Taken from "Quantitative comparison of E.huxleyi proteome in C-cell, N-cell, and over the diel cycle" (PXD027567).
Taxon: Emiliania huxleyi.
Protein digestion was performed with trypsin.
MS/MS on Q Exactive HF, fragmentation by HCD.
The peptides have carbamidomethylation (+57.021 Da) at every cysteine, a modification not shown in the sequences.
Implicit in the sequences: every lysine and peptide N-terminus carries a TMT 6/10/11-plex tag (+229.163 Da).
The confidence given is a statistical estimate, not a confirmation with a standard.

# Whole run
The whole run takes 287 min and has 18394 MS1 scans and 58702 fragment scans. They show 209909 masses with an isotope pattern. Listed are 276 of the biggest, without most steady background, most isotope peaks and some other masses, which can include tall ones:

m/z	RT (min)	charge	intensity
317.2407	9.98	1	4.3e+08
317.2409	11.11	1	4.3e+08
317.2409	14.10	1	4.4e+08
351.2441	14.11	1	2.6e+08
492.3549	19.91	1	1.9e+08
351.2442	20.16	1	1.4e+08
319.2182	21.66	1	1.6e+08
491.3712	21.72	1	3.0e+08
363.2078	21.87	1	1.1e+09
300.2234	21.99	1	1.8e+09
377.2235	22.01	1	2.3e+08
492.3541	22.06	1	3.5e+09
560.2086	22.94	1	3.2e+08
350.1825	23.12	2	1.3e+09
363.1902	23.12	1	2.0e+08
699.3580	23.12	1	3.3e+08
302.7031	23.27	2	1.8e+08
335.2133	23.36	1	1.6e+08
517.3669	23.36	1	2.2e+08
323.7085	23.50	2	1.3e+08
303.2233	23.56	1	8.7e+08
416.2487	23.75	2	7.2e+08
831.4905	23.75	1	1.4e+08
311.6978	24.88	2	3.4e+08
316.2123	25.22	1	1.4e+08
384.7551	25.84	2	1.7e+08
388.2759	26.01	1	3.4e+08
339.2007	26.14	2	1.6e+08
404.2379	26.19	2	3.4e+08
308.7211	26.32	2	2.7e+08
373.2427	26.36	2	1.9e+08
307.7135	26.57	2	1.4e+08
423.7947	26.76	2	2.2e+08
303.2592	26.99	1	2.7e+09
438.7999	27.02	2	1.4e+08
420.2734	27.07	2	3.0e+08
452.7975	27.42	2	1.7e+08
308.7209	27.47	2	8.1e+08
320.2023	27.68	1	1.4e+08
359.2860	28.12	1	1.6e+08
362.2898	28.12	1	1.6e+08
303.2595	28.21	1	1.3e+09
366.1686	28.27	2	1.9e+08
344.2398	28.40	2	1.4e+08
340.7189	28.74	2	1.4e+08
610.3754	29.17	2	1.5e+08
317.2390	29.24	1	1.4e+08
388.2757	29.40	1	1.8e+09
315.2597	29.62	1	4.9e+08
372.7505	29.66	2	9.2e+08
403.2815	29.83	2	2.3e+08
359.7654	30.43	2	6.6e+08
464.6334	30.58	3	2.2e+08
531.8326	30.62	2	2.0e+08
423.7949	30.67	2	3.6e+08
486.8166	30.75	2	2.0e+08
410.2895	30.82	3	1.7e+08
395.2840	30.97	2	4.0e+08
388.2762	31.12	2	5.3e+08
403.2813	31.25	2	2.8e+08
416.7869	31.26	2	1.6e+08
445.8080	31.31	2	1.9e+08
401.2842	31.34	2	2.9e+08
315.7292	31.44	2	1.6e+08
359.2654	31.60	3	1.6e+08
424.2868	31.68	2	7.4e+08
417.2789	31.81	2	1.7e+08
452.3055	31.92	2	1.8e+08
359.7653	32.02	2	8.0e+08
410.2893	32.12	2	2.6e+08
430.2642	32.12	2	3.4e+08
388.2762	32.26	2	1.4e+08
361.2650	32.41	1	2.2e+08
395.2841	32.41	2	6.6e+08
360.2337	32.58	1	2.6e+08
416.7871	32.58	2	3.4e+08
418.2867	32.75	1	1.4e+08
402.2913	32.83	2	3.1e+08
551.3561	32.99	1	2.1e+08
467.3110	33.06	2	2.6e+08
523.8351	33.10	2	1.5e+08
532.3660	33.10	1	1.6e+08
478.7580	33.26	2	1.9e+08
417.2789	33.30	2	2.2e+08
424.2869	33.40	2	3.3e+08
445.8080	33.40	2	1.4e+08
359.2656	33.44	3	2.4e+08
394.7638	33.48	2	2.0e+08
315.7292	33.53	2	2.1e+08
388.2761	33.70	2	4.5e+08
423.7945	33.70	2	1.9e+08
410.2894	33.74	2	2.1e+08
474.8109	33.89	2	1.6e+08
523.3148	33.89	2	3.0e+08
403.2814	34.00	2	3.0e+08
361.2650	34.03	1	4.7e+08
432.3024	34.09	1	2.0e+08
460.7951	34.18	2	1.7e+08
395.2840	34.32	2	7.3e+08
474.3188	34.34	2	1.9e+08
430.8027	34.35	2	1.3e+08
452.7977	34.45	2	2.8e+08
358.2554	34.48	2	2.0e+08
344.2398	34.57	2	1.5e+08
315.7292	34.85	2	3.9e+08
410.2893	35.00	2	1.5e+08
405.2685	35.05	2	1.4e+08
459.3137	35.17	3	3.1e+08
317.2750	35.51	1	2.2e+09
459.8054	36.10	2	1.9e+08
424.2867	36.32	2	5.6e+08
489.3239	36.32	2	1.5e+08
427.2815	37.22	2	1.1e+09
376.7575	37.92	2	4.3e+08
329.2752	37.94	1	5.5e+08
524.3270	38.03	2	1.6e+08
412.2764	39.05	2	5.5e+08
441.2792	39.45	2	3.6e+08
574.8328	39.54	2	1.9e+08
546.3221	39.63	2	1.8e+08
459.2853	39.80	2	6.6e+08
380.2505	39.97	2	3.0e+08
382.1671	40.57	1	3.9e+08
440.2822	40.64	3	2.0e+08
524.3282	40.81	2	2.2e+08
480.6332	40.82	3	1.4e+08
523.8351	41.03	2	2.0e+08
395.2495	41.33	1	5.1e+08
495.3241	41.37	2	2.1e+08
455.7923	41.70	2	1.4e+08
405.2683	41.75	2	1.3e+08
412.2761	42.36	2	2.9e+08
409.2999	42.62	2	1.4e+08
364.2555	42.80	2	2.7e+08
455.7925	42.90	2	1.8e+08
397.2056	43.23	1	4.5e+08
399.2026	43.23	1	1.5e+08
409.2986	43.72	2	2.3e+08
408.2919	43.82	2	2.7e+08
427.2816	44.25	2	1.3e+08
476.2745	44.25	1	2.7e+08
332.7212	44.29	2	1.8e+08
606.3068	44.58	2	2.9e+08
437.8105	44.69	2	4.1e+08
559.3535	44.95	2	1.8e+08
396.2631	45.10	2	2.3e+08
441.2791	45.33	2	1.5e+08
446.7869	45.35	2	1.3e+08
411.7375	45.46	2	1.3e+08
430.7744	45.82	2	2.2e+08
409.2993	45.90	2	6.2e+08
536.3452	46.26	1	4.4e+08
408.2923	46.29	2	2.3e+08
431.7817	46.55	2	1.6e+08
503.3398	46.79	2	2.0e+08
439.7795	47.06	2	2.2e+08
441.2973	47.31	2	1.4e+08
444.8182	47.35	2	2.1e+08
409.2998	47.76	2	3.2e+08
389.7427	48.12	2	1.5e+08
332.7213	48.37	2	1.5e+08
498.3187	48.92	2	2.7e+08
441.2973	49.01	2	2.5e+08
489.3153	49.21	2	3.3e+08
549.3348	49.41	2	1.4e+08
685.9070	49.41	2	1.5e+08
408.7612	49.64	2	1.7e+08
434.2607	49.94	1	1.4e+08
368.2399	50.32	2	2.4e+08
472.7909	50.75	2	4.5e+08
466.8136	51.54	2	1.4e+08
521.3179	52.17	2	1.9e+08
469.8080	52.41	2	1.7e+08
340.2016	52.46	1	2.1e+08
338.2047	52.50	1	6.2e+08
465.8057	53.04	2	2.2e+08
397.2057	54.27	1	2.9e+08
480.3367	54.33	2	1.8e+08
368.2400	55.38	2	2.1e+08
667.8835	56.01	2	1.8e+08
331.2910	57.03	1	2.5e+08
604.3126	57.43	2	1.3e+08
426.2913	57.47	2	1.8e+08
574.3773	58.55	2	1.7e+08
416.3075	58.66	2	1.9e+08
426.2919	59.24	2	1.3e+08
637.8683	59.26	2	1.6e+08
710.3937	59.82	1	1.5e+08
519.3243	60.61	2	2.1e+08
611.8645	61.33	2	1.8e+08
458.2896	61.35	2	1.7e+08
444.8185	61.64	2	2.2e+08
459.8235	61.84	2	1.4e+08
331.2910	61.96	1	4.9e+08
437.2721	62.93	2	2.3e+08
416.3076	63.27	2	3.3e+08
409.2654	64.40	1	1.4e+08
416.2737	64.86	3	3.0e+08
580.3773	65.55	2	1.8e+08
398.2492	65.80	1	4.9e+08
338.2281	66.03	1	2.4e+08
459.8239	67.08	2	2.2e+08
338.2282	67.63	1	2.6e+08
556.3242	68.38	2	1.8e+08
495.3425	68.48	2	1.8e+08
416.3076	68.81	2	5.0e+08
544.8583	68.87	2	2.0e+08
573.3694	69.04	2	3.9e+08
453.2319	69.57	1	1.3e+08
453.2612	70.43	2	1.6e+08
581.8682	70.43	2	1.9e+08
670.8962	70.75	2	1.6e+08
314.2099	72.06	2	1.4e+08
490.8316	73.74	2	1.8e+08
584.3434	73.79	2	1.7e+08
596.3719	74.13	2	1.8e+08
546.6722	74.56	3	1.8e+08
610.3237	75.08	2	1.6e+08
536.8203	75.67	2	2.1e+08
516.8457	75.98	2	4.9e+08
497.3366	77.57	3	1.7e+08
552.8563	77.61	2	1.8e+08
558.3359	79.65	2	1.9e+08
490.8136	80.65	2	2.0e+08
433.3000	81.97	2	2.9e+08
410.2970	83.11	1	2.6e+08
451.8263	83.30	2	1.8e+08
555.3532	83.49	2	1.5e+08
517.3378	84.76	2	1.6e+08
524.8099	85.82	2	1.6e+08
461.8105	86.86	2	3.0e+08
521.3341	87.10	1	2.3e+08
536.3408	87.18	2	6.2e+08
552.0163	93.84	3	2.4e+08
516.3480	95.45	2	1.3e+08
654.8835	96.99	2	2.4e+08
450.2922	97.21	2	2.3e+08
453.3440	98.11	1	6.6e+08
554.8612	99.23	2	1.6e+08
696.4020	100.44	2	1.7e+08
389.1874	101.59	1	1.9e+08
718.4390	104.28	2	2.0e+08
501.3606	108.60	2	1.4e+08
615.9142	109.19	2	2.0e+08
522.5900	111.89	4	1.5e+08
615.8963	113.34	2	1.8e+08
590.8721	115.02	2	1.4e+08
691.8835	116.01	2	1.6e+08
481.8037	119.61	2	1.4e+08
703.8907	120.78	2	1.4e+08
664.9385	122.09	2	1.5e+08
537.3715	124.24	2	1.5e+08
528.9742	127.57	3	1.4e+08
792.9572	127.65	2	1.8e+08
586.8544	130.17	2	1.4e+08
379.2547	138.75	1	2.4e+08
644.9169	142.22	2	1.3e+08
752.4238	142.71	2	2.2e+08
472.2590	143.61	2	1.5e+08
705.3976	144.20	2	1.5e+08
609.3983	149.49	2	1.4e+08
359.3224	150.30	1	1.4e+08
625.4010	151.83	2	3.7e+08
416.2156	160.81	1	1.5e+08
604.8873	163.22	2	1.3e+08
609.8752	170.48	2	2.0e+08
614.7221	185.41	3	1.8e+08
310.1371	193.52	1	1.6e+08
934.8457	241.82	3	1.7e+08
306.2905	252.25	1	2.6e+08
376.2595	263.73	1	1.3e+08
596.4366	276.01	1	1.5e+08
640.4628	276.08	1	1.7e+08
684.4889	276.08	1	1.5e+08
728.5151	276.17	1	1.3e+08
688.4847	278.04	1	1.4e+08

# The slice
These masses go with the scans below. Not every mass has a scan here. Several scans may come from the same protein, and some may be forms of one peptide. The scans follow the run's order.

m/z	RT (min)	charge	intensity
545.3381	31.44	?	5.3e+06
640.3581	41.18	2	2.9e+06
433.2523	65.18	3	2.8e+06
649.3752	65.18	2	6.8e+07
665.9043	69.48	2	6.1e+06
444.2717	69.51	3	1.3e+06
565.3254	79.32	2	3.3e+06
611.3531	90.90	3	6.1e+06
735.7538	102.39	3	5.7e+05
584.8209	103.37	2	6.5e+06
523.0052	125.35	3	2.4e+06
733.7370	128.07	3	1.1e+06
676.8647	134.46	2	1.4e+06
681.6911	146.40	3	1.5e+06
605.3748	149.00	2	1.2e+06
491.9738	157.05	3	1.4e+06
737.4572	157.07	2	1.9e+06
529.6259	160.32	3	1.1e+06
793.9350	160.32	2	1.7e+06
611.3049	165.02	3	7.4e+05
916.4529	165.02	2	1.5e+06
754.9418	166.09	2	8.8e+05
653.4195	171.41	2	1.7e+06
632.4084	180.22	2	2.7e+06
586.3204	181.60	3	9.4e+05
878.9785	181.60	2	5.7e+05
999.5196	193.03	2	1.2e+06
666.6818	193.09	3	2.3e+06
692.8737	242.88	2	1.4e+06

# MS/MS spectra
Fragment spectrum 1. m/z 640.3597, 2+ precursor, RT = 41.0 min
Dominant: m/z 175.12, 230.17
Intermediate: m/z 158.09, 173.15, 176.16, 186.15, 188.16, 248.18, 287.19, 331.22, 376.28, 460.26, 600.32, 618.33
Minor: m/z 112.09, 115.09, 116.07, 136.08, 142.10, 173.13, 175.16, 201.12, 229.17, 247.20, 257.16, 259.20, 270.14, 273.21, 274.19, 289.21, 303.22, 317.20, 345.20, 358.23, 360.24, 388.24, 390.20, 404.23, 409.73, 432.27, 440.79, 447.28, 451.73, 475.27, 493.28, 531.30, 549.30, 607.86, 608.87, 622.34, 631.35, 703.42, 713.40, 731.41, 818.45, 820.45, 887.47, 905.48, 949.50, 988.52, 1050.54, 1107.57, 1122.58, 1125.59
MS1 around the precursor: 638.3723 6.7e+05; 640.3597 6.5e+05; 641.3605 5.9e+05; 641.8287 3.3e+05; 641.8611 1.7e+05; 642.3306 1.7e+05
Assignments: {"112.09": "immonium R-NH3", "158.09": "y1-NH3", "175.12": "y1", "230.17": "cleaved tag", "257.16": "y2-NH3", "274.19": "y2", "303.22": "a1", "331.22": "b1", "432.27": "a2", "460.26": "b2", "531.30": "b3", "549.30": "y5", "600.32": "b4-H2O", "618.33": "b4", "631.35": "precursor-H2O++", "703.42": "a5", "713.40": "b5-H2O", "731.41": "b5", "818.45": "b6", "820.45": "y8", "887.47": "b7-H2O", "905.48": "b7", "949.50": "y9", "988.52": "b8-H2O"}
Best hit: TEASLSSTVR, probability 99%
From: Uncharacterized protein (EMIHUDRAFT_414165, R1CX78)

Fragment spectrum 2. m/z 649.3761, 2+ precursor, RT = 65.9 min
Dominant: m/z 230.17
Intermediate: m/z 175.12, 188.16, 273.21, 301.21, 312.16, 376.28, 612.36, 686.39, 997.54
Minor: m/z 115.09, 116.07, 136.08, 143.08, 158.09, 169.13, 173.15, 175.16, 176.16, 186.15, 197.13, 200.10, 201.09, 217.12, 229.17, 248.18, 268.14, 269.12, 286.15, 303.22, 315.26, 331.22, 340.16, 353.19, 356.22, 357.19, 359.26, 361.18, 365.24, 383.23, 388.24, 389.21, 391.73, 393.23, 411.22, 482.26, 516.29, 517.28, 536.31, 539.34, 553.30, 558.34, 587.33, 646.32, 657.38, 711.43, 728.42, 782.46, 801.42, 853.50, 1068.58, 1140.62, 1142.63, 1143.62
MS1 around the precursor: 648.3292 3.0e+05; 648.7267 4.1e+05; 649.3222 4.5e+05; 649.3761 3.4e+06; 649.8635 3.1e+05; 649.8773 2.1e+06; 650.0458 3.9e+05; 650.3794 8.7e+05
Assignments: {"158.09": "y1-NH3", "175.12": "y1", "230.17": "cleaved tag", "273.21": "a1", "286.15": "y2-NH3", "301.21": "b1", "312.16": "internal PVD", "357.19": "y3-NH3", "411.22": "internal PVDV", "482.26": "internal PVDVA", "516.29": "y5", "553.30": "internal PVDVAA", "587.33": "y6", "612.36": "b4", "686.39": "y7", "711.43": "b5", "782.46": "b6", "801.42": "y8", "853.50": "b7", "997.54": "y10"}
Best hit: APVDVAAAAQR, probability 99%
From: SAP domain-containing protein (EHUX00137_LOCUS41950, A0A7S3TPZ4)

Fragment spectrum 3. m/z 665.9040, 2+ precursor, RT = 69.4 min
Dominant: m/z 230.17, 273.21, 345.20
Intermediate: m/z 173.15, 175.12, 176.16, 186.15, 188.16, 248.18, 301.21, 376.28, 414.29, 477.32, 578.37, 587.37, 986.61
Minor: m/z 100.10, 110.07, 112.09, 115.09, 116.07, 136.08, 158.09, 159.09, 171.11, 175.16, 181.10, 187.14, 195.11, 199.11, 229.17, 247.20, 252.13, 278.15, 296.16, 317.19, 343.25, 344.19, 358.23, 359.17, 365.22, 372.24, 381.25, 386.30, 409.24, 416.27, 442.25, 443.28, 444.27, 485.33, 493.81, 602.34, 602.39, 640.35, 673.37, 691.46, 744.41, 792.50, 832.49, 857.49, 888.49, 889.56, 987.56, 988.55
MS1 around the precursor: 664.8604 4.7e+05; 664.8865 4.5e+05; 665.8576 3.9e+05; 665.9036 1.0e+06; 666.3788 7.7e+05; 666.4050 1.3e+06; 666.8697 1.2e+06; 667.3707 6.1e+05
Assignments: {"230.17": "cleaved tag", "278.15": "internal PPT-H2O", "296.16": "internal PPT", "345.20": "b1", "376.28": "y1", "409.24": "internal PPTI", "442.25": "b2", "477.32": "y2", "493.81": "y7++", "578.37": "y3", "640.35": "b4", "691.46": "y4", "792.50": "y5", "889.56": "y6", "986.61": "y7"}
Best hit: DPPTITTK, probability 99%
From: Uncharacterized protein (EMIHUDRAFT_414165, R1CX78)

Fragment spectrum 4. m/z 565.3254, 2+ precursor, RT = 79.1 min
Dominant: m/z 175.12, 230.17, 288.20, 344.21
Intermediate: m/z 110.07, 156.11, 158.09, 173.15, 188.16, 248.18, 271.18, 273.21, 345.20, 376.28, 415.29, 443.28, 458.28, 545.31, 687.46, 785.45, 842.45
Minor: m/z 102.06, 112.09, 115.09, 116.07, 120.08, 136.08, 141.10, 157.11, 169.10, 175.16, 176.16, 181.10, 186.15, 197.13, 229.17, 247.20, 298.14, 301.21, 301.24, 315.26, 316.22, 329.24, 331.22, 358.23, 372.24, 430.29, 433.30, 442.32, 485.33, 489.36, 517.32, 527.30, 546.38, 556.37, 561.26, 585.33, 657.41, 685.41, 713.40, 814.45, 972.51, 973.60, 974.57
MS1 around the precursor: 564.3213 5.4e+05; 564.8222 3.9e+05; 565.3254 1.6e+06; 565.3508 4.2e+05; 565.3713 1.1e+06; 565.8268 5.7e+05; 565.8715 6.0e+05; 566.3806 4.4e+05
Assignments: {"102.06": "immonium E", "112.09": "immonium R-NH3", "157.11": "y1-H2O", "158.09": "y1-NH3", "175.12": "y1", "230.17": "cleaved tag", "271.18": "y2-NH3", "288.20": "y2", "298.14": "internal PAE", "345.20": "b1", "430.29": "a2", "458.28": "b2", "517.32": "a3", "527.30": "b3-H2O", "545.31": "b3", "585.33": "y5", "685.41": "a5", "713.40": "b5", "785.45": "y7", "814.45": "a6", "842.45": "b6"}
Best hit: DLSPAELR, probability 99%
From: SAP domain-containing protein (EHUX00137_LOCUS41950, A0A7S3TPZ4)

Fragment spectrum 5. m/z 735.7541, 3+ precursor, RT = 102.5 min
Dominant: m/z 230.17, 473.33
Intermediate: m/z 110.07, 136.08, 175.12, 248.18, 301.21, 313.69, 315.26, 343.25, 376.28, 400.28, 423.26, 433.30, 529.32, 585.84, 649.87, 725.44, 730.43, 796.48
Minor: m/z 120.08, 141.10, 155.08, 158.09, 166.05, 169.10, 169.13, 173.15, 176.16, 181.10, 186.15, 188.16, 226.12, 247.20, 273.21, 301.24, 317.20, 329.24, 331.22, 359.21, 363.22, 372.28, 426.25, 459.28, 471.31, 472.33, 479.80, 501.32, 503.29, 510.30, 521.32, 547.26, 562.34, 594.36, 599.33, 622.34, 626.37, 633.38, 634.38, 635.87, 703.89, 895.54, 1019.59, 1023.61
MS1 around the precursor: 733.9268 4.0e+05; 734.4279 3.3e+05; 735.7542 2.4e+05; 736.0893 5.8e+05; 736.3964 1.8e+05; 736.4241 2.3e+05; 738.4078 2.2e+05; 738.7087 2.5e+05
Assignments: {"230.17": "cleaved tag", "376.28": "y1", "423.26": "b3++", "433.30": "y2", "479.80": "b4++", "562.34": "y3", "633.38": "y4", "730.43": "y5"}
Best hit: KEELM[Oxidation]EQLPAEGK, probability 90%
From: SAP domain-containing protein (EHUX00137_LOCUS41950, A0A7S3TPZ4)

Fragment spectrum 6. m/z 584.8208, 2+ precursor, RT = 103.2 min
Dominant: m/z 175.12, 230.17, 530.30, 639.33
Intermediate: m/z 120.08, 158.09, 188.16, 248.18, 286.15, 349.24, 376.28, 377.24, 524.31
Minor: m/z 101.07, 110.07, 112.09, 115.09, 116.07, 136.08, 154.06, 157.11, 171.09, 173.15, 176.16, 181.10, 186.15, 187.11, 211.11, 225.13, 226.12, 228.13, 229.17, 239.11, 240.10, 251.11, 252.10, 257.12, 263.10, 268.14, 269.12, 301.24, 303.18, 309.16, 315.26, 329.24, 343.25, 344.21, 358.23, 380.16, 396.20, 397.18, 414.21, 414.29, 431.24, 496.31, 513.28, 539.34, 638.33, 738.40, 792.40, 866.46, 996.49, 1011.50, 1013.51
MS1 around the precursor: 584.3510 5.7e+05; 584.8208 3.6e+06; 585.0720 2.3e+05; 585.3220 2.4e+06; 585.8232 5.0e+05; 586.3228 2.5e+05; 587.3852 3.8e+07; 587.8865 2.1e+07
Assignments: {"101.07": "immonium Q", "112.09": "immonium R-NH3", "120.08": "immonium F", "157.11": "y1-H2O", "158.09": "y1-NH3", "175.12": "y1", "228.13": "internal VQ", "230.17": "cleaved tag", "257.12": "internal QQ", "263.10": "internal FD", "286.15": "y2-NH3", "303.18": "y2", "349.24": "a1", "377.24": "b1", "414.21": "y3-NH3", "431.24": "y3", "496.31": "a2", "513.28": "y4-NH3", "524.31": "b2", "530.30": "y4", "639.33": "b3", "738.40": "b4", "792.40": "y6", "866.46": "b5"}
Best hit: FFDVQQR, probability 99%
From: Uncharacterized protein (EMIHUDRAFT_414165, R1CX78)

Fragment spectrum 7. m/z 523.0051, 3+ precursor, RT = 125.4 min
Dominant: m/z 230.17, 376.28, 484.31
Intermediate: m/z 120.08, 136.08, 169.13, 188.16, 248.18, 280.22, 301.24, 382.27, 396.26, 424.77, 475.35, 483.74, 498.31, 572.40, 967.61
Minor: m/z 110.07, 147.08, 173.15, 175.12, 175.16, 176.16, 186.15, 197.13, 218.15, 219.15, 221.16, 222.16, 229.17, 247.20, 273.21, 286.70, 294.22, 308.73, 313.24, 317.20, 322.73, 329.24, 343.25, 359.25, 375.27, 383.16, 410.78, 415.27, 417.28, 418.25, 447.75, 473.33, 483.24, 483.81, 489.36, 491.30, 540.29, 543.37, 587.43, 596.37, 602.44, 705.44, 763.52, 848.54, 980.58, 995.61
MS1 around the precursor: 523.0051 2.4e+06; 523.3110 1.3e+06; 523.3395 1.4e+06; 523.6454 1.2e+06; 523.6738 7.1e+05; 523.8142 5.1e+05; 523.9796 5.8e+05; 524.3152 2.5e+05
Assignments: {"120.08": "immonium F", "230.17": "cleaved tag", "286.70": "y3++", "294.22": "b1++", "322.73": "b2++", "359.25": "y1-NH3", "376.28": "y1", "396.26": "b3++", "424.77": "b4++", "475.35": "y2", "498.31": "b5++", "572.40": "y3", "587.43": "b1", "596.37": "b7++", "763.52": "a3", "848.54": "b4", "967.61": "a5", "980.58": "y7", "995.61": "b5"}
Best hit: KGFGFPVK, probability 99%
From: Uncharacterized protein (EMIHUDRAFT_414165, R1CX78)

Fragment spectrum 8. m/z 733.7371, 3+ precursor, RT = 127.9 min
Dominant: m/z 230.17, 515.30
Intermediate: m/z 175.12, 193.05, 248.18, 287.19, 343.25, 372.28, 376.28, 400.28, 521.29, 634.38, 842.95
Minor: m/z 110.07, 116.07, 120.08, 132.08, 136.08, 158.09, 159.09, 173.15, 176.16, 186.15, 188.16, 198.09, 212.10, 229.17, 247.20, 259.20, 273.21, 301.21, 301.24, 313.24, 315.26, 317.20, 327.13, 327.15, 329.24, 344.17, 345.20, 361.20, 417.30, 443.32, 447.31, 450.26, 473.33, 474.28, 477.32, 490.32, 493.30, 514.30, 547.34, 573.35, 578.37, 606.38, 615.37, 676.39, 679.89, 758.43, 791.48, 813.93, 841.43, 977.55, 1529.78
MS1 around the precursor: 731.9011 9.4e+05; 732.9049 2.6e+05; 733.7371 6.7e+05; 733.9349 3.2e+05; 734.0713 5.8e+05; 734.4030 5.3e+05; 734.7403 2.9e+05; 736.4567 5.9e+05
Assignments: {"158.09": "y1-NH3", "159.09": "immonium W", "175.12": "y1", "230.17": "cleaved tag", "259.20": "a1", "287.19": "b1", "327.13": "internal DPN", "344.17": "y2-NH3", "361.20": "y2", "372.28": "a2", "400.28": "b2", "474.28": "y3", "515.30": "b3", "573.35": "y4", "615.37": "y8++", "679.89": "y9++", "758.43": "y6", "813.93": "b11++", "841.43": "b6", "842.95": "y12++"}
Best hit: GLDPNDENKGQVLWR, probability 99%
From: Uncharacterized protein (EMIHUDRAFT_414165, R1CX78)

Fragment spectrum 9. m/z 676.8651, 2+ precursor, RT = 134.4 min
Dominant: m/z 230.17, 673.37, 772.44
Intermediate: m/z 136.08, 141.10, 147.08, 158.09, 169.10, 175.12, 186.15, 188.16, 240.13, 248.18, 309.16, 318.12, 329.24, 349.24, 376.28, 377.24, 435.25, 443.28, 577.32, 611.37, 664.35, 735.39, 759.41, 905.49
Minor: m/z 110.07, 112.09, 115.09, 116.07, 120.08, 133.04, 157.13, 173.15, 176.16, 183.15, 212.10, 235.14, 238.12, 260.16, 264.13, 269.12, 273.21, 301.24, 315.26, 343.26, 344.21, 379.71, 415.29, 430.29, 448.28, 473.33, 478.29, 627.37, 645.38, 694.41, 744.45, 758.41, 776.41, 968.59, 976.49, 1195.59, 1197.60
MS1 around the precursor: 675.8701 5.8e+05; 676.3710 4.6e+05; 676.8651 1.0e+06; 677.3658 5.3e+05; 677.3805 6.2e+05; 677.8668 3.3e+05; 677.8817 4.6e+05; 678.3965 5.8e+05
Assignments: {"112.09": "immonium R-NH3", "120.08": "immonium F", "133.04": "immonium C(cam)", "158.09": "y1-NH3", "175.12": "y1", "230.17": "cleaved tag", "318.12": "y2-NH3", "349.24": "a1", "377.24": "b1", "379.71": "y7-H2O++", "448.28": "b2", "577.32": "b3", "664.35": "b4", "735.39": "b5", "776.41": "y7", "905.49": "b7", "976.49": "y9"}
Best hit: FAESALGLCR, probability 99%
From: SAP domain-containing protein (EHUX00137_LOCUS41950, A0A7S3TPZ4)

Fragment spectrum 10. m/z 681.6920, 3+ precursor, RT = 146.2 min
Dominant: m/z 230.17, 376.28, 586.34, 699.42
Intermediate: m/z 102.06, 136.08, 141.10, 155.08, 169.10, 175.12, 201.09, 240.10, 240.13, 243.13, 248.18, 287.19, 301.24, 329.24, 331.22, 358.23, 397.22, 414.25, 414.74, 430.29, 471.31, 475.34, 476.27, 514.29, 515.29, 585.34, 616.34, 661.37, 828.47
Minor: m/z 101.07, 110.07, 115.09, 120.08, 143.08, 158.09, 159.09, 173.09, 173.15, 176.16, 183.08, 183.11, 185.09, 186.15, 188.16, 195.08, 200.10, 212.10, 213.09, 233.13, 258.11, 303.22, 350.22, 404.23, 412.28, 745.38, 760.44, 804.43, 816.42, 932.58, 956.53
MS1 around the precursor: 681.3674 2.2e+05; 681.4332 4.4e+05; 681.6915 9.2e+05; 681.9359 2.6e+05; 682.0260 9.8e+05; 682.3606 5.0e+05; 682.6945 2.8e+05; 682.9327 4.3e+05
Assignments: {"101.07": "immonium Q", "102.06": "immonium E", "158.09": "y1-NH3", "175.12": "y1", "230.17": "cleaved tag", "240.13": "internal PAA", "287.19": "b1", "358.23": "b2", "397.22": "y4-NH3", "414.25": "y4", "471.31": "b3", "515.29": "y5", "586.34": "b4", "616.34": "y6", "699.42": "b5", "745.38": "y7", "816.42": "y8", "828.47": "b6", "956.53": "b7"}
Best hit: GALDLEQAAEAETTPAAR, probability 99%
From: SAP domain-containing protein (EHUX00137_LOCUS41950, A0A7S3TPZ4)

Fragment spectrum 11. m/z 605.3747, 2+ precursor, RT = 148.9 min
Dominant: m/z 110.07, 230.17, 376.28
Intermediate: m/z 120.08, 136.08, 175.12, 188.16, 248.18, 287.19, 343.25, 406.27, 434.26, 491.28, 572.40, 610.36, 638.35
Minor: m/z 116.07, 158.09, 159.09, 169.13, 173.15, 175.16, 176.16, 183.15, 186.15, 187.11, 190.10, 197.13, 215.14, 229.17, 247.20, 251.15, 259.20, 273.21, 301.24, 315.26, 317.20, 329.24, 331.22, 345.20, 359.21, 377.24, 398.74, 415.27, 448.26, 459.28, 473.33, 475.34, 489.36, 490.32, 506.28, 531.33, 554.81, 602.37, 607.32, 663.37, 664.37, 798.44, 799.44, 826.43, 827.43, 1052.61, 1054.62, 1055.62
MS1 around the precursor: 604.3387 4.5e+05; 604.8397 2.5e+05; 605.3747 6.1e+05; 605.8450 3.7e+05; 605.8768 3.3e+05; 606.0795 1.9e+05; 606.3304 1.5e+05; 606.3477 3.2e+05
Relative to scan 7, the neutral mass is about 357.26 Da lighter. Shared peaks include that scan's y1, y2 and y3. Moved by the same mass: that scan's b4 to 491.28 (b3 here), b5 to 638.35 (b4 here).
Assignments: {"120.08": "immonium F", "230.17": "cleaved tag", "259.20": "a1", "287.19": "b1", "376.28": "y1", "406.27": "a2", "434.26": "b2", "475.34": "y2", "491.28": "b3", "572.40": "y3", "610.36": "a4", "638.35": "b4"}
Best hit: GFGFPVK, probability 75%
From: Uncharacterized protein (EMIHUDRAFT_414165, R1CX78), if the peptide is right

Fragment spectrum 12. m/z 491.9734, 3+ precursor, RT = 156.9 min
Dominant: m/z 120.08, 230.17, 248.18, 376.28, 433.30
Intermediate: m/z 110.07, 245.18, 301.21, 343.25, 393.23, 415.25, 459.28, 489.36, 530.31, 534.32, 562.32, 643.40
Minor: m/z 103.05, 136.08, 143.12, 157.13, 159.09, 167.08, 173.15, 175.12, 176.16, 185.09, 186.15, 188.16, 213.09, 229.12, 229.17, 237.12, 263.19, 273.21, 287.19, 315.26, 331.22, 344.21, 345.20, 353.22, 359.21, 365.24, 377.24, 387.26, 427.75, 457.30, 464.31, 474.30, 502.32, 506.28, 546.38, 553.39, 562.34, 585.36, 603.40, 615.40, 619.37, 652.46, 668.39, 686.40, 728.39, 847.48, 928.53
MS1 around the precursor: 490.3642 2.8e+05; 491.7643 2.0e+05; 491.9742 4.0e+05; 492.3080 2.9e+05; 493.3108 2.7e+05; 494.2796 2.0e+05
Assignments: {"230.17": "cleaved tag", "331.22": "b1", "376.28": "y1", "433.30": "y2", "459.28": "b2", "502.32": "a3", "530.31": "b3", "546.38": "y3", "603.40": "y4", "615.40": "a4", "643.40": "b4", "928.53": "b7"}
Best hit: TQALLDGLGK, probability 99%
From: SAP domain-containing protein (EHUX00137_LOCUS41950, A0A7S3TPZ4)

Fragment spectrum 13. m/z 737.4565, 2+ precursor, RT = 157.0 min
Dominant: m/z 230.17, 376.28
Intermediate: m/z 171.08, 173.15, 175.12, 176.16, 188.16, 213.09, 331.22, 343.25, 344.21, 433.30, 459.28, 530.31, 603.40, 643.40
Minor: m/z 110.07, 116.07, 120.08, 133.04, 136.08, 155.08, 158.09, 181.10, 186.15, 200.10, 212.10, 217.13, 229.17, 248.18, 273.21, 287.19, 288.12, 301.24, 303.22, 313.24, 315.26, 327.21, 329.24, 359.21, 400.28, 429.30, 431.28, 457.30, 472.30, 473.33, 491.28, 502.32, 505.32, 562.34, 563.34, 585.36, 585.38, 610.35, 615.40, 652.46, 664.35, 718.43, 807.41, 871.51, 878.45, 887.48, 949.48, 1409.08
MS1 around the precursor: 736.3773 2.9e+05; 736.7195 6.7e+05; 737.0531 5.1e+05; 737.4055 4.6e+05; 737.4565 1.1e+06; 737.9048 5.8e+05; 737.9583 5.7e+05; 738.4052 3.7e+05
Same neutral mass as scan 12, at another charge and at about the same time. The peaks in common include that scan's b1, b2, b3, b4, y1, y2 and y4.
Assignments: {"230.17": "cleaved tag", "303.22": "a1", "331.22": "b1", "376.28": "y1", "431.28": "a2", "433.30": "y2", "459.28": "b2", "502.32": "a3", "530.31": "b3", "563.34": "y9-H2O++", "603.40": "y4", "615.40": "a4", "643.40": "b4", "718.43": "y5", "871.51": "b6"}
Best hit: TQALLDGLGK, probability 99%
From: SAP domain-containing protein (EHUX00137_LOCUS41950, A0A7S3TPZ4)
Probably co-isolated: GLYEDAACIVPGNNEK (3+, m/z 736.72): b2 400.28, y2 505.32, b5 807.41, b6 878.45, y6 887.48, b7 949.48

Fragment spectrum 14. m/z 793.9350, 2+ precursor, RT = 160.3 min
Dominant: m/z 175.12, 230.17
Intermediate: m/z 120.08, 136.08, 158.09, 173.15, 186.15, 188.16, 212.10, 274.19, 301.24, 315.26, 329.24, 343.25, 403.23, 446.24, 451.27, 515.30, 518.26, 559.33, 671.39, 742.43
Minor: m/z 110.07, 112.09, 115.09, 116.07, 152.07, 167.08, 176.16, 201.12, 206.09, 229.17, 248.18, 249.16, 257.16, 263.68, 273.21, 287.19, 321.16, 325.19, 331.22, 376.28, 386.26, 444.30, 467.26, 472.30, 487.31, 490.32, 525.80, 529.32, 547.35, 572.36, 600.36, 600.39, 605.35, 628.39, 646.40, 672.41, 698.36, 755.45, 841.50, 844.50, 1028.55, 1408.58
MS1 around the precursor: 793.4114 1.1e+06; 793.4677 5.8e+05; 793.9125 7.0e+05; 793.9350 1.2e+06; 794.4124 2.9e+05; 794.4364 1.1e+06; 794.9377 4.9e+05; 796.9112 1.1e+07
Assignments: {"112.09": "immonium R-NH3", "158.09": "y1-NH3", "175.12": "y1", "230.17": "cleaved tag", "257.16": "y2-NH3", "274.19": "y2", "315.26": "a1", "343.25": "b1", "403.23": "y3", "444.30": "a2", "472.30": "b2", "518.26": "y4", "529.32": "b3", "572.36": "a4", "600.36": "b4", "671.39": "b5", "742.43": "b6", "841.50": "b7"}
Best hit: IEGAAAVLDDEVR, probability 99%
From: SAP domain-containing protein (EHUX00137_LOCUS41950, A0A7S3TPZ4)

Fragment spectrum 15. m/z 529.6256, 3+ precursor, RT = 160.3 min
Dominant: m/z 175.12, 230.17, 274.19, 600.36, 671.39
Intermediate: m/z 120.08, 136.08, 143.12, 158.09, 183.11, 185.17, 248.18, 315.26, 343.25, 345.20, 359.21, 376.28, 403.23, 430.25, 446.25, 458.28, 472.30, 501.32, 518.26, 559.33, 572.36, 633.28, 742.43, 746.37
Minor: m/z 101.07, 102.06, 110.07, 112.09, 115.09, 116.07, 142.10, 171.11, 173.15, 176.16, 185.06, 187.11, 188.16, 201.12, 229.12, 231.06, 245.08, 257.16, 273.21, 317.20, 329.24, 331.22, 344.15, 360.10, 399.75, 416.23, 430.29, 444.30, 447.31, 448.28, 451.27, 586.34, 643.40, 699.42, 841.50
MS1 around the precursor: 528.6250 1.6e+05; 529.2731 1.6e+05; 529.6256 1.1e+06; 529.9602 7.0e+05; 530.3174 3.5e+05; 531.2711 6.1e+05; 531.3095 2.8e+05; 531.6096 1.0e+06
The same neutral mass as scan 14, in a different charge state and at about the same time. Shared peaks include scan 14's b4, b5, b6, b7, y1, y2, y3 and y4.
Assignments: {"102.06": "immonium E", "112.09": "immonium R-NH3", "143.12": "internal AV-CO", "158.09": "y1-NH3", "171.11": "internal AV", "175.12": "y1", "201.12": "internal LD-CO", "229.12": "internal LD", "230.17": "cleaved tag", "231.06": "internal DD", "245.08": "internal DE", "257.16": "y2-NH3", "274.19": "y2", "315.26": "a1", "343.25": "b1", "344.15": "internal LDD", "360.10": "internal DDE", "403.23": "y3", "444.30": "a2", "472.30": "b2", "501.32": "a3", "518.26": "y4", "572.36": "a4", "600.36": "b4", "633.28": "y5", "643.40": "a5", "671.39": "b5", "742.43": "b6", "746.37": "y6", "841.50": "b7"}
Best hit: IEGAAAVLDDEVR, probability 99%
From: SAP domain-containing protein (EHUX00137_LOCUS41950, A0A7S3TPZ4)

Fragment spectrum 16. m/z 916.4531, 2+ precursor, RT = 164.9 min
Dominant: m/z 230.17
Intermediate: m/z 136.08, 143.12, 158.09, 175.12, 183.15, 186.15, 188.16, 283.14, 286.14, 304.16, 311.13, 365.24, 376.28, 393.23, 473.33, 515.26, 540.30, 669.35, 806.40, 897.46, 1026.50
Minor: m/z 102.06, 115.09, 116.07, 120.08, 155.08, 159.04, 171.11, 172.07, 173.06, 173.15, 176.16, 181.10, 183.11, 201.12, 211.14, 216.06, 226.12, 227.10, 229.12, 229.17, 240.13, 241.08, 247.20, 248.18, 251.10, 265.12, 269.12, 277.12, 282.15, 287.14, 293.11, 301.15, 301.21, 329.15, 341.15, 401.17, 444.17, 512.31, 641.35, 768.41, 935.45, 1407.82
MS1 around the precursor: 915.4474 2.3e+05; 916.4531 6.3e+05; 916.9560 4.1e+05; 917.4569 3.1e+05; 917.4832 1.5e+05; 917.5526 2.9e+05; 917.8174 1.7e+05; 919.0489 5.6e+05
Assignments: {"102.06": "immonium E", "120.08": "immonium F", "136.08": "immonium Y", "158.09": "y1-NH3", "175.12": "y1", "230.17": "cleaved tag", "287.14": "y2-NH3", "304.16": "y2", "365.24": "a1", "393.23": "b1", "512.31": "a2", "540.30": "b2", "641.35": "a3", "669.35": "b3", "768.41": "b4", "806.40": "y6", "897.46": "b5", "935.45": "y7", "1026.50": "b6"}
Best hit: YFEVEEPIYEER, probability 99%
From: Uncharacterized protein (EMIHUDRAFT_414165, R1CX78)

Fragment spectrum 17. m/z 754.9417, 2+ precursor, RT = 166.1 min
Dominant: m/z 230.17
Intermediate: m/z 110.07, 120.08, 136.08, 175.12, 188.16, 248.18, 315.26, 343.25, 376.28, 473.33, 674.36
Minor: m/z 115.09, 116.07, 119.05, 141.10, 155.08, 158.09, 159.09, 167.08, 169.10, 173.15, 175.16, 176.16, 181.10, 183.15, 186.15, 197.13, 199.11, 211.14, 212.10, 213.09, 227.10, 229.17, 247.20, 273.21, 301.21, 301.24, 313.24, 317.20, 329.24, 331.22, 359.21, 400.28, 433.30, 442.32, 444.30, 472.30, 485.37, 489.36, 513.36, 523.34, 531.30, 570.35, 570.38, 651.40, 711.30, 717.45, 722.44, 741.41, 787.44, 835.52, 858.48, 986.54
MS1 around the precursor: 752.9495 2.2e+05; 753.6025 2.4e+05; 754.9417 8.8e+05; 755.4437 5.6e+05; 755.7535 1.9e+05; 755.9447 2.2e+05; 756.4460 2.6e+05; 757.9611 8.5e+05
Assignments: {"120.08": "immonium F", "230.17": "cleaved tag", "315.26": "a1", "343.25": "b1", "376.28": "y1", "444.30": "a2", "472.30": "b2", "523.34": "y2", "651.40": "y3", "674.36": "b4", "722.44": "y4", "787.44": "b5", "835.52": "y5", "858.48": "b6", "986.54": "b7"}
Best hit: LESDLAQFK, probability 99%
From: Uncharacterized protein (EMIHUDRAFT_435251, R1EEG2)

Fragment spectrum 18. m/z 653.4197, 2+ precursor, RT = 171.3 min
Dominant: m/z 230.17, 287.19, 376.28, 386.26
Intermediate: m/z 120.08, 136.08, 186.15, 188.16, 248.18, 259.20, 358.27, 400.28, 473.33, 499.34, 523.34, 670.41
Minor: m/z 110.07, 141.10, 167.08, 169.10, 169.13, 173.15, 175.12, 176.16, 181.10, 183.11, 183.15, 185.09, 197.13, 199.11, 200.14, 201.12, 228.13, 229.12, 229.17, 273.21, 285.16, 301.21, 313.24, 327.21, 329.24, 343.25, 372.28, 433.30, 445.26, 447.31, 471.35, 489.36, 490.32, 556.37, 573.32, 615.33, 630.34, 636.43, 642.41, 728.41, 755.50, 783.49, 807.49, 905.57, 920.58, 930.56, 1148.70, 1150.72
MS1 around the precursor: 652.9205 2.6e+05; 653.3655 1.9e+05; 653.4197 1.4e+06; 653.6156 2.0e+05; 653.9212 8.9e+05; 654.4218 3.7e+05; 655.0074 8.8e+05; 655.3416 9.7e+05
Assignments: {"120.08": "immonium F", "200.14": "internal NL-CO", "228.13": "internal NL", "230.17": "cleaved tag", "259.20": "a1", "285.16": "internal IGN", "287.19": "b1", "358.27": "a2", "376.28": "y1", "386.26": "b2", "471.35": "a3", "499.34": "b3", "523.34": "y2", "556.37": "b4", "636.43": "y3", "642.41": "a5", "670.41": "b5", "755.50": "a6", "783.49": "b6", "807.49": "y5", "920.58": "y6", "930.56": "b7"}
Best hit: GVIGNLFK, probability 99%
From: SAP domain-containing protein (EHUX00137_LOCUS41950, A0A7S3TPZ4)

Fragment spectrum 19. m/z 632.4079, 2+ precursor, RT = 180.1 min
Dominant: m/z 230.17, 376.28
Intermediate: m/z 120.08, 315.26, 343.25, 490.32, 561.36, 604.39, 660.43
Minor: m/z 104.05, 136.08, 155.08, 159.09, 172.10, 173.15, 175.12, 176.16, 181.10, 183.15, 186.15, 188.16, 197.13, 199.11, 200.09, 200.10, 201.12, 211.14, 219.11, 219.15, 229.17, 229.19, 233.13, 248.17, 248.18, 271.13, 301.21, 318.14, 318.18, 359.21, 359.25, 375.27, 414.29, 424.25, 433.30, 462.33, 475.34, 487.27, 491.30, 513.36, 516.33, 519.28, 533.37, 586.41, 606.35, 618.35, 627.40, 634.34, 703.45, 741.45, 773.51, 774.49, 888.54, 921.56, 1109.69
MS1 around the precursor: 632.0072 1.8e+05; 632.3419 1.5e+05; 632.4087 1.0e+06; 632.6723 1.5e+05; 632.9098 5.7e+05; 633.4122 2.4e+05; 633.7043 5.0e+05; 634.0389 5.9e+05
Assignments: {"120.08": "immonium F", "219.11": "internal FA", "230.17": "cleaved tag", "315.26": "a1", "318.18": "internal FAV", "343.25": "b1", "359.25": "y1-NH3", "376.28": "y1", "462.33": "a2", "490.32": "b2", "491.30": "y2", "533.37": "a3", "561.36": "b3", "604.39": "y3", "660.43": "b4", "703.45": "y4", "773.51": "b5", "774.49": "y5", "888.54": "b6", "921.56": "y6"}
Best hit: LFAVIDK, probability 99%
From: SAP domain-containing protein (EHUX00137_LOCUS41950, A0A7S3TPZ4)

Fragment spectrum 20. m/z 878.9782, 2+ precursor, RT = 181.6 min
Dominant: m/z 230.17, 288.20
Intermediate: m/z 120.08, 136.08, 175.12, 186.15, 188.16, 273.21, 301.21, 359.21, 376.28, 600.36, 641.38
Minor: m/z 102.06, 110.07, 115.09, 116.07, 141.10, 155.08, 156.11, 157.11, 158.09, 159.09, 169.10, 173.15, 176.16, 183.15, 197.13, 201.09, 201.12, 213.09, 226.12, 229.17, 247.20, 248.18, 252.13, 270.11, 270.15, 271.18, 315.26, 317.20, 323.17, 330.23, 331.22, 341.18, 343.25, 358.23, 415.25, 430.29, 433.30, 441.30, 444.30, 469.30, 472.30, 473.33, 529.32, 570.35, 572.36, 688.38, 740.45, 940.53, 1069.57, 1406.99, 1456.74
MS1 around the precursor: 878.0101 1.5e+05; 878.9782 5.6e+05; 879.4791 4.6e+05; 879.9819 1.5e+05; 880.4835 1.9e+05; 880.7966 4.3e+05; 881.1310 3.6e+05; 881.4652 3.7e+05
Assignments: {"102.06": "immonium E", "157.11": "y1-H2O", "158.09": "y1-NH3", "159.09": "immonium W", "175.12": "y1", "230.17": "cleaved tag", "252.13": "internal PAT-H2O", "270.15": "internal PAT", "271.18": "y2-NH3", "273.21": "a1", "288.20": "y2", "301.21": "b1", "341.18": "internal PATA", "441.30": "a3", "469.30": "b3", "570.35": "b4", "641.38": "b5", "688.38": "y5", "740.45": "b6", "940.53": "b8", "1069.57": "b9", "1456.74": "y13"}
Best hit: APATAVAEEWVDIR, probability 99%
From: SAP domain-containing protein (EHUX00137_LOCUS41950, A0A7S3TPZ4)

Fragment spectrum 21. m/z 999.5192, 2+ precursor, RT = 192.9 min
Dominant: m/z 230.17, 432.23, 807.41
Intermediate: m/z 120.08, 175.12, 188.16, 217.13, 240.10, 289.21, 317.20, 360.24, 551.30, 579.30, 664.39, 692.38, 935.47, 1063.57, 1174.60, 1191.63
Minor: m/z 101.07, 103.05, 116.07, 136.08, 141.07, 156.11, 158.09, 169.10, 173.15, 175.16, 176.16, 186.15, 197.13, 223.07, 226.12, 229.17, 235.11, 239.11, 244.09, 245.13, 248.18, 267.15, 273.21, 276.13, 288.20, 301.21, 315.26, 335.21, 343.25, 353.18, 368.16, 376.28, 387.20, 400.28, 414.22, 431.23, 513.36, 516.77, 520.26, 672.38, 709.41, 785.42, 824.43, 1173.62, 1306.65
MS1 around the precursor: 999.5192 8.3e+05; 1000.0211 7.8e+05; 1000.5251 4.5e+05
Assignments: {"101.07": "immonium Q", "120.08": "immonium F", "158.09": "y1-NH3", "175.12": "y1", "217.13": "internal PF-CO", "226.12": "internal QP", "230.17": "cleaved tag", "244.09": "internal DQ", "245.13": "internal PF", "276.13": "internal FQ", "288.20": "y2", "289.21": "a1", "317.20": "b1", "414.22": "b2-H2O", "432.23": "b2", "520.26": "internal QPFF", "551.30": "a3", "579.30": "b3", "664.39": "a4", "672.38": "y5", "692.38": "b4", "807.41": "b5", "935.47": "b6", "1063.57": "y8", "1174.60": "y9-NH3", "1191.63": "y9", "1306.65": "y10"}
Best hit: SDFIDQPFFQQQLR, probability 99%
From: Uncharacterized protein (EMIHUDRAFT_414165, R1CX78)

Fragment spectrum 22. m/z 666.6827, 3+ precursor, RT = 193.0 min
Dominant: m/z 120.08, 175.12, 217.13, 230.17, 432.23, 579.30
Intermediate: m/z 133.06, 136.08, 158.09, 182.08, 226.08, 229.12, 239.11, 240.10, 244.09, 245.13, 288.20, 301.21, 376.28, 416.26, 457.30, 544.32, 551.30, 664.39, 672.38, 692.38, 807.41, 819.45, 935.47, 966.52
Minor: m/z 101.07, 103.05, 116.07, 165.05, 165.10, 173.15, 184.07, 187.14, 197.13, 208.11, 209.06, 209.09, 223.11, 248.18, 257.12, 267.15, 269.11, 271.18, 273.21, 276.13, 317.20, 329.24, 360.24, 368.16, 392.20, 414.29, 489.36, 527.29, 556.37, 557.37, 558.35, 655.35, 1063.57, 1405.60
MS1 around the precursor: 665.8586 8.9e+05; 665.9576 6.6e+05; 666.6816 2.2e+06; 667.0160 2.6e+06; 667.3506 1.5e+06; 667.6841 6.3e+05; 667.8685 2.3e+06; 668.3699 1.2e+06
Same neutral mass as scan 21, at another charge and at about the same time. The peaks in common include that scan's b3, b4, b5, b6, y1, y2, y5 and y8.
Assignments: {"101.07": "immonium Q", "120.08": "immonium F", "158.09": "y1-NH3", "175.12": "y1", "217.13": "internal PF-CO", "229.12": "internal ID", "230.17": "cleaved tag", "244.09": "internal DQ", "245.13": "internal PF", "257.12": "internal QQ", "271.18": "y2-NH3", "276.13": "internal FQ", "288.20": "y2", "317.20": "b1", "392.20": "internal PFF", "416.26": "y3", "432.23": "b2", "527.29": "y4-NH3", "544.32": "y4", "551.30": "a3", "579.30": "b3", "655.35": "y5-NH3", "664.39": "a4", "672.38": "y5", "692.38": "b4", "807.41": "b5", "819.45": "y6", "935.47": "b6", "966.52": "y7", "1063.57": "y8"}
Best hit: SDFIDQPFFQQQLR, probability 99%
From: Uncharacterized protein (EMIHUDRAFT_414165, R1CX78)

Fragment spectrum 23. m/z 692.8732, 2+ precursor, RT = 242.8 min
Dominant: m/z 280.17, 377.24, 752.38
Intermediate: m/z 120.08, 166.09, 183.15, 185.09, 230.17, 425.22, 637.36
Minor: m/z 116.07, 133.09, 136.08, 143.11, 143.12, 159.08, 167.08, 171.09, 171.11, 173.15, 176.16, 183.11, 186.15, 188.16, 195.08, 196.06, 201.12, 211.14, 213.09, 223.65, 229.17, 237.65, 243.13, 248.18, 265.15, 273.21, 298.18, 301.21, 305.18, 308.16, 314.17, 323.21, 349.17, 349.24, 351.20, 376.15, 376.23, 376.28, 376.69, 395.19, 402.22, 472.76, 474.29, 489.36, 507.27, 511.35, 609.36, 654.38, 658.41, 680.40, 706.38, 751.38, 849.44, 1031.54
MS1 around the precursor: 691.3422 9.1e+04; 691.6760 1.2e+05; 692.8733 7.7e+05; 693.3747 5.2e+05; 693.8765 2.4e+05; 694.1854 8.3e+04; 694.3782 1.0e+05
Assignments: {"120.08": "immonium F", "136.08": "immonium Y", "143.12": "internal AV-CO", "159.08": "internal SA", "166.09": "y1", "171.11": "internal AV", "183.11": "internal LS-H2O", "183.15": "internal PL-CO", "185.09": "internal DP-CO", "201.12": "internal LS", "211.14": "internal PL", "213.09": "internal DP", "230.17": "cleaved tag", "265.15": "y2", "280.17": "internal PLS-H2O", "298.18": "internal PLS", "349.24": "a1", "376.15": "internal PYD", "377.24": "b1", "474.29": "b2", "609.36": "a3", "637.36": "b3", "752.38": "b4", "849.44": "b5", "1031.54": "b7-H2O"}
Best hit: FPYDPLSAVF, probability 99%
From: Uncharacterized protein (EMIHUDRAFT_414165, R1CX78)

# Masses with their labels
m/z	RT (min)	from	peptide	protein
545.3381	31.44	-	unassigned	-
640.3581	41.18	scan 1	TEASLSSTVR	Uncharacterized protein (R1CX78)
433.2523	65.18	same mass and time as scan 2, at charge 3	APVDVAAAAQR	SAP domain-containing protein (A0A7S3TPZ4)
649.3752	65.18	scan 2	APVDVAAAAQR	SAP domain-containing protein (A0A7S3TPZ4)
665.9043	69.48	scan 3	DPPTITTK	Uncharacterized protein (R1CX78)
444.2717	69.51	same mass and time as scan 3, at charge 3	DPPTITTK	Uncharacterized protein (R1CX78)
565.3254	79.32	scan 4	DLSPAELR	SAP domain-containing protein (A0A7S3TPZ4)
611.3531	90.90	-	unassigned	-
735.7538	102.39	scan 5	KEELM[Oxidation]EQLPAEGK	SAP domain-containing protein (A0A7S3TPZ4)
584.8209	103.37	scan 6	FFDVQQR	Uncharacterized protein (R1CX78)
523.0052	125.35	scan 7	KGFGFPVK	Uncharacterized protein (R1CX78)
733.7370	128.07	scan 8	GLDPNDENKGQVLWR	Uncharacterized protein (R1CX78)
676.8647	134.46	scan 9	FAESALGLCR	SAP domain-containing protein (A0A7S3TPZ4)
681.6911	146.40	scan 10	GALDLEQAAEAETTPAAR	SAP domain-containing protein (A0A7S3TPZ4)
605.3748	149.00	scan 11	GFGFPVK (uncertain)	Uncharacterized protein (R1CX78), if the peptide is right
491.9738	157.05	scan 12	TQALLDGLGK	SAP domain-containing protein (A0A7S3TPZ4)
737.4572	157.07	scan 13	TQALLDGLGK	SAP domain-containing protein (A0A7S3TPZ4)
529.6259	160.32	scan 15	IEGAAAVLDDEVR	SAP domain-containing protein (A0A7S3TPZ4)
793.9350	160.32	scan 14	IEGAAAVLDDEVR	SAP domain-containing protein (A0A7S3TPZ4)
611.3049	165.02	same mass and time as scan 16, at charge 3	YFEVEEPIYEER	Uncharacterized protein (R1CX78)
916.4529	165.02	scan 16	YFEVEEPIYEER	Uncharacterized protein (R1CX78)
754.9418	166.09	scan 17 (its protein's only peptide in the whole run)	LESDLAQFK	Uncharacterized protein (R1EEG2) (rests on one peptide)
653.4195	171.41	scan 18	GVIGNLFK	SAP domain-containing protein (A0A7S3TPZ4)
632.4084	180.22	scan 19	LFAVIDK	SAP domain-containing protein (A0A7S3TPZ4)
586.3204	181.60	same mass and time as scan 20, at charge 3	APATAVAEEWVDIR	SAP domain-containing protein (A0A7S3TPZ4)
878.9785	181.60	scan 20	APATAVAEEWVDIR	SAP domain-containing protein (A0A7S3TPZ4)
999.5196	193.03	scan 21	SDFIDQPFFQQQLR	Uncharacterized protein (R1CX78)
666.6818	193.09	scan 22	SDFIDQPFFQQQLR	Uncharacterized protein (R1CX78)
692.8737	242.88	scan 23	FPYDPLSAVF	Uncharacterized protein (R1CX78)

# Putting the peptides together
- Scans 1, 3, 6, 7, 8, 16, 21, 22 and 23: 8 peptides of Uncharacterized protein (EMIHUDRAFT_414165, R1CX78). These scans cover residues 85-113, 165-182, 195-206, 274-280, 287-294 and 326-335 of its 338 residues. Scan 11 may belong here too.
- Scans 2, 4, 5, 9, 10, 12, 13, 14, 15, 18, 19 and 20: 10 peptides of SAP domain-containing protein (EHUX00137_LOCUS41950, A0A7S3TPZ4). These scans cover residues 127-148, 171-188, 231-240, 289-296, 329-339, 401-423, 587-599 and 601-607 of its 694 residues.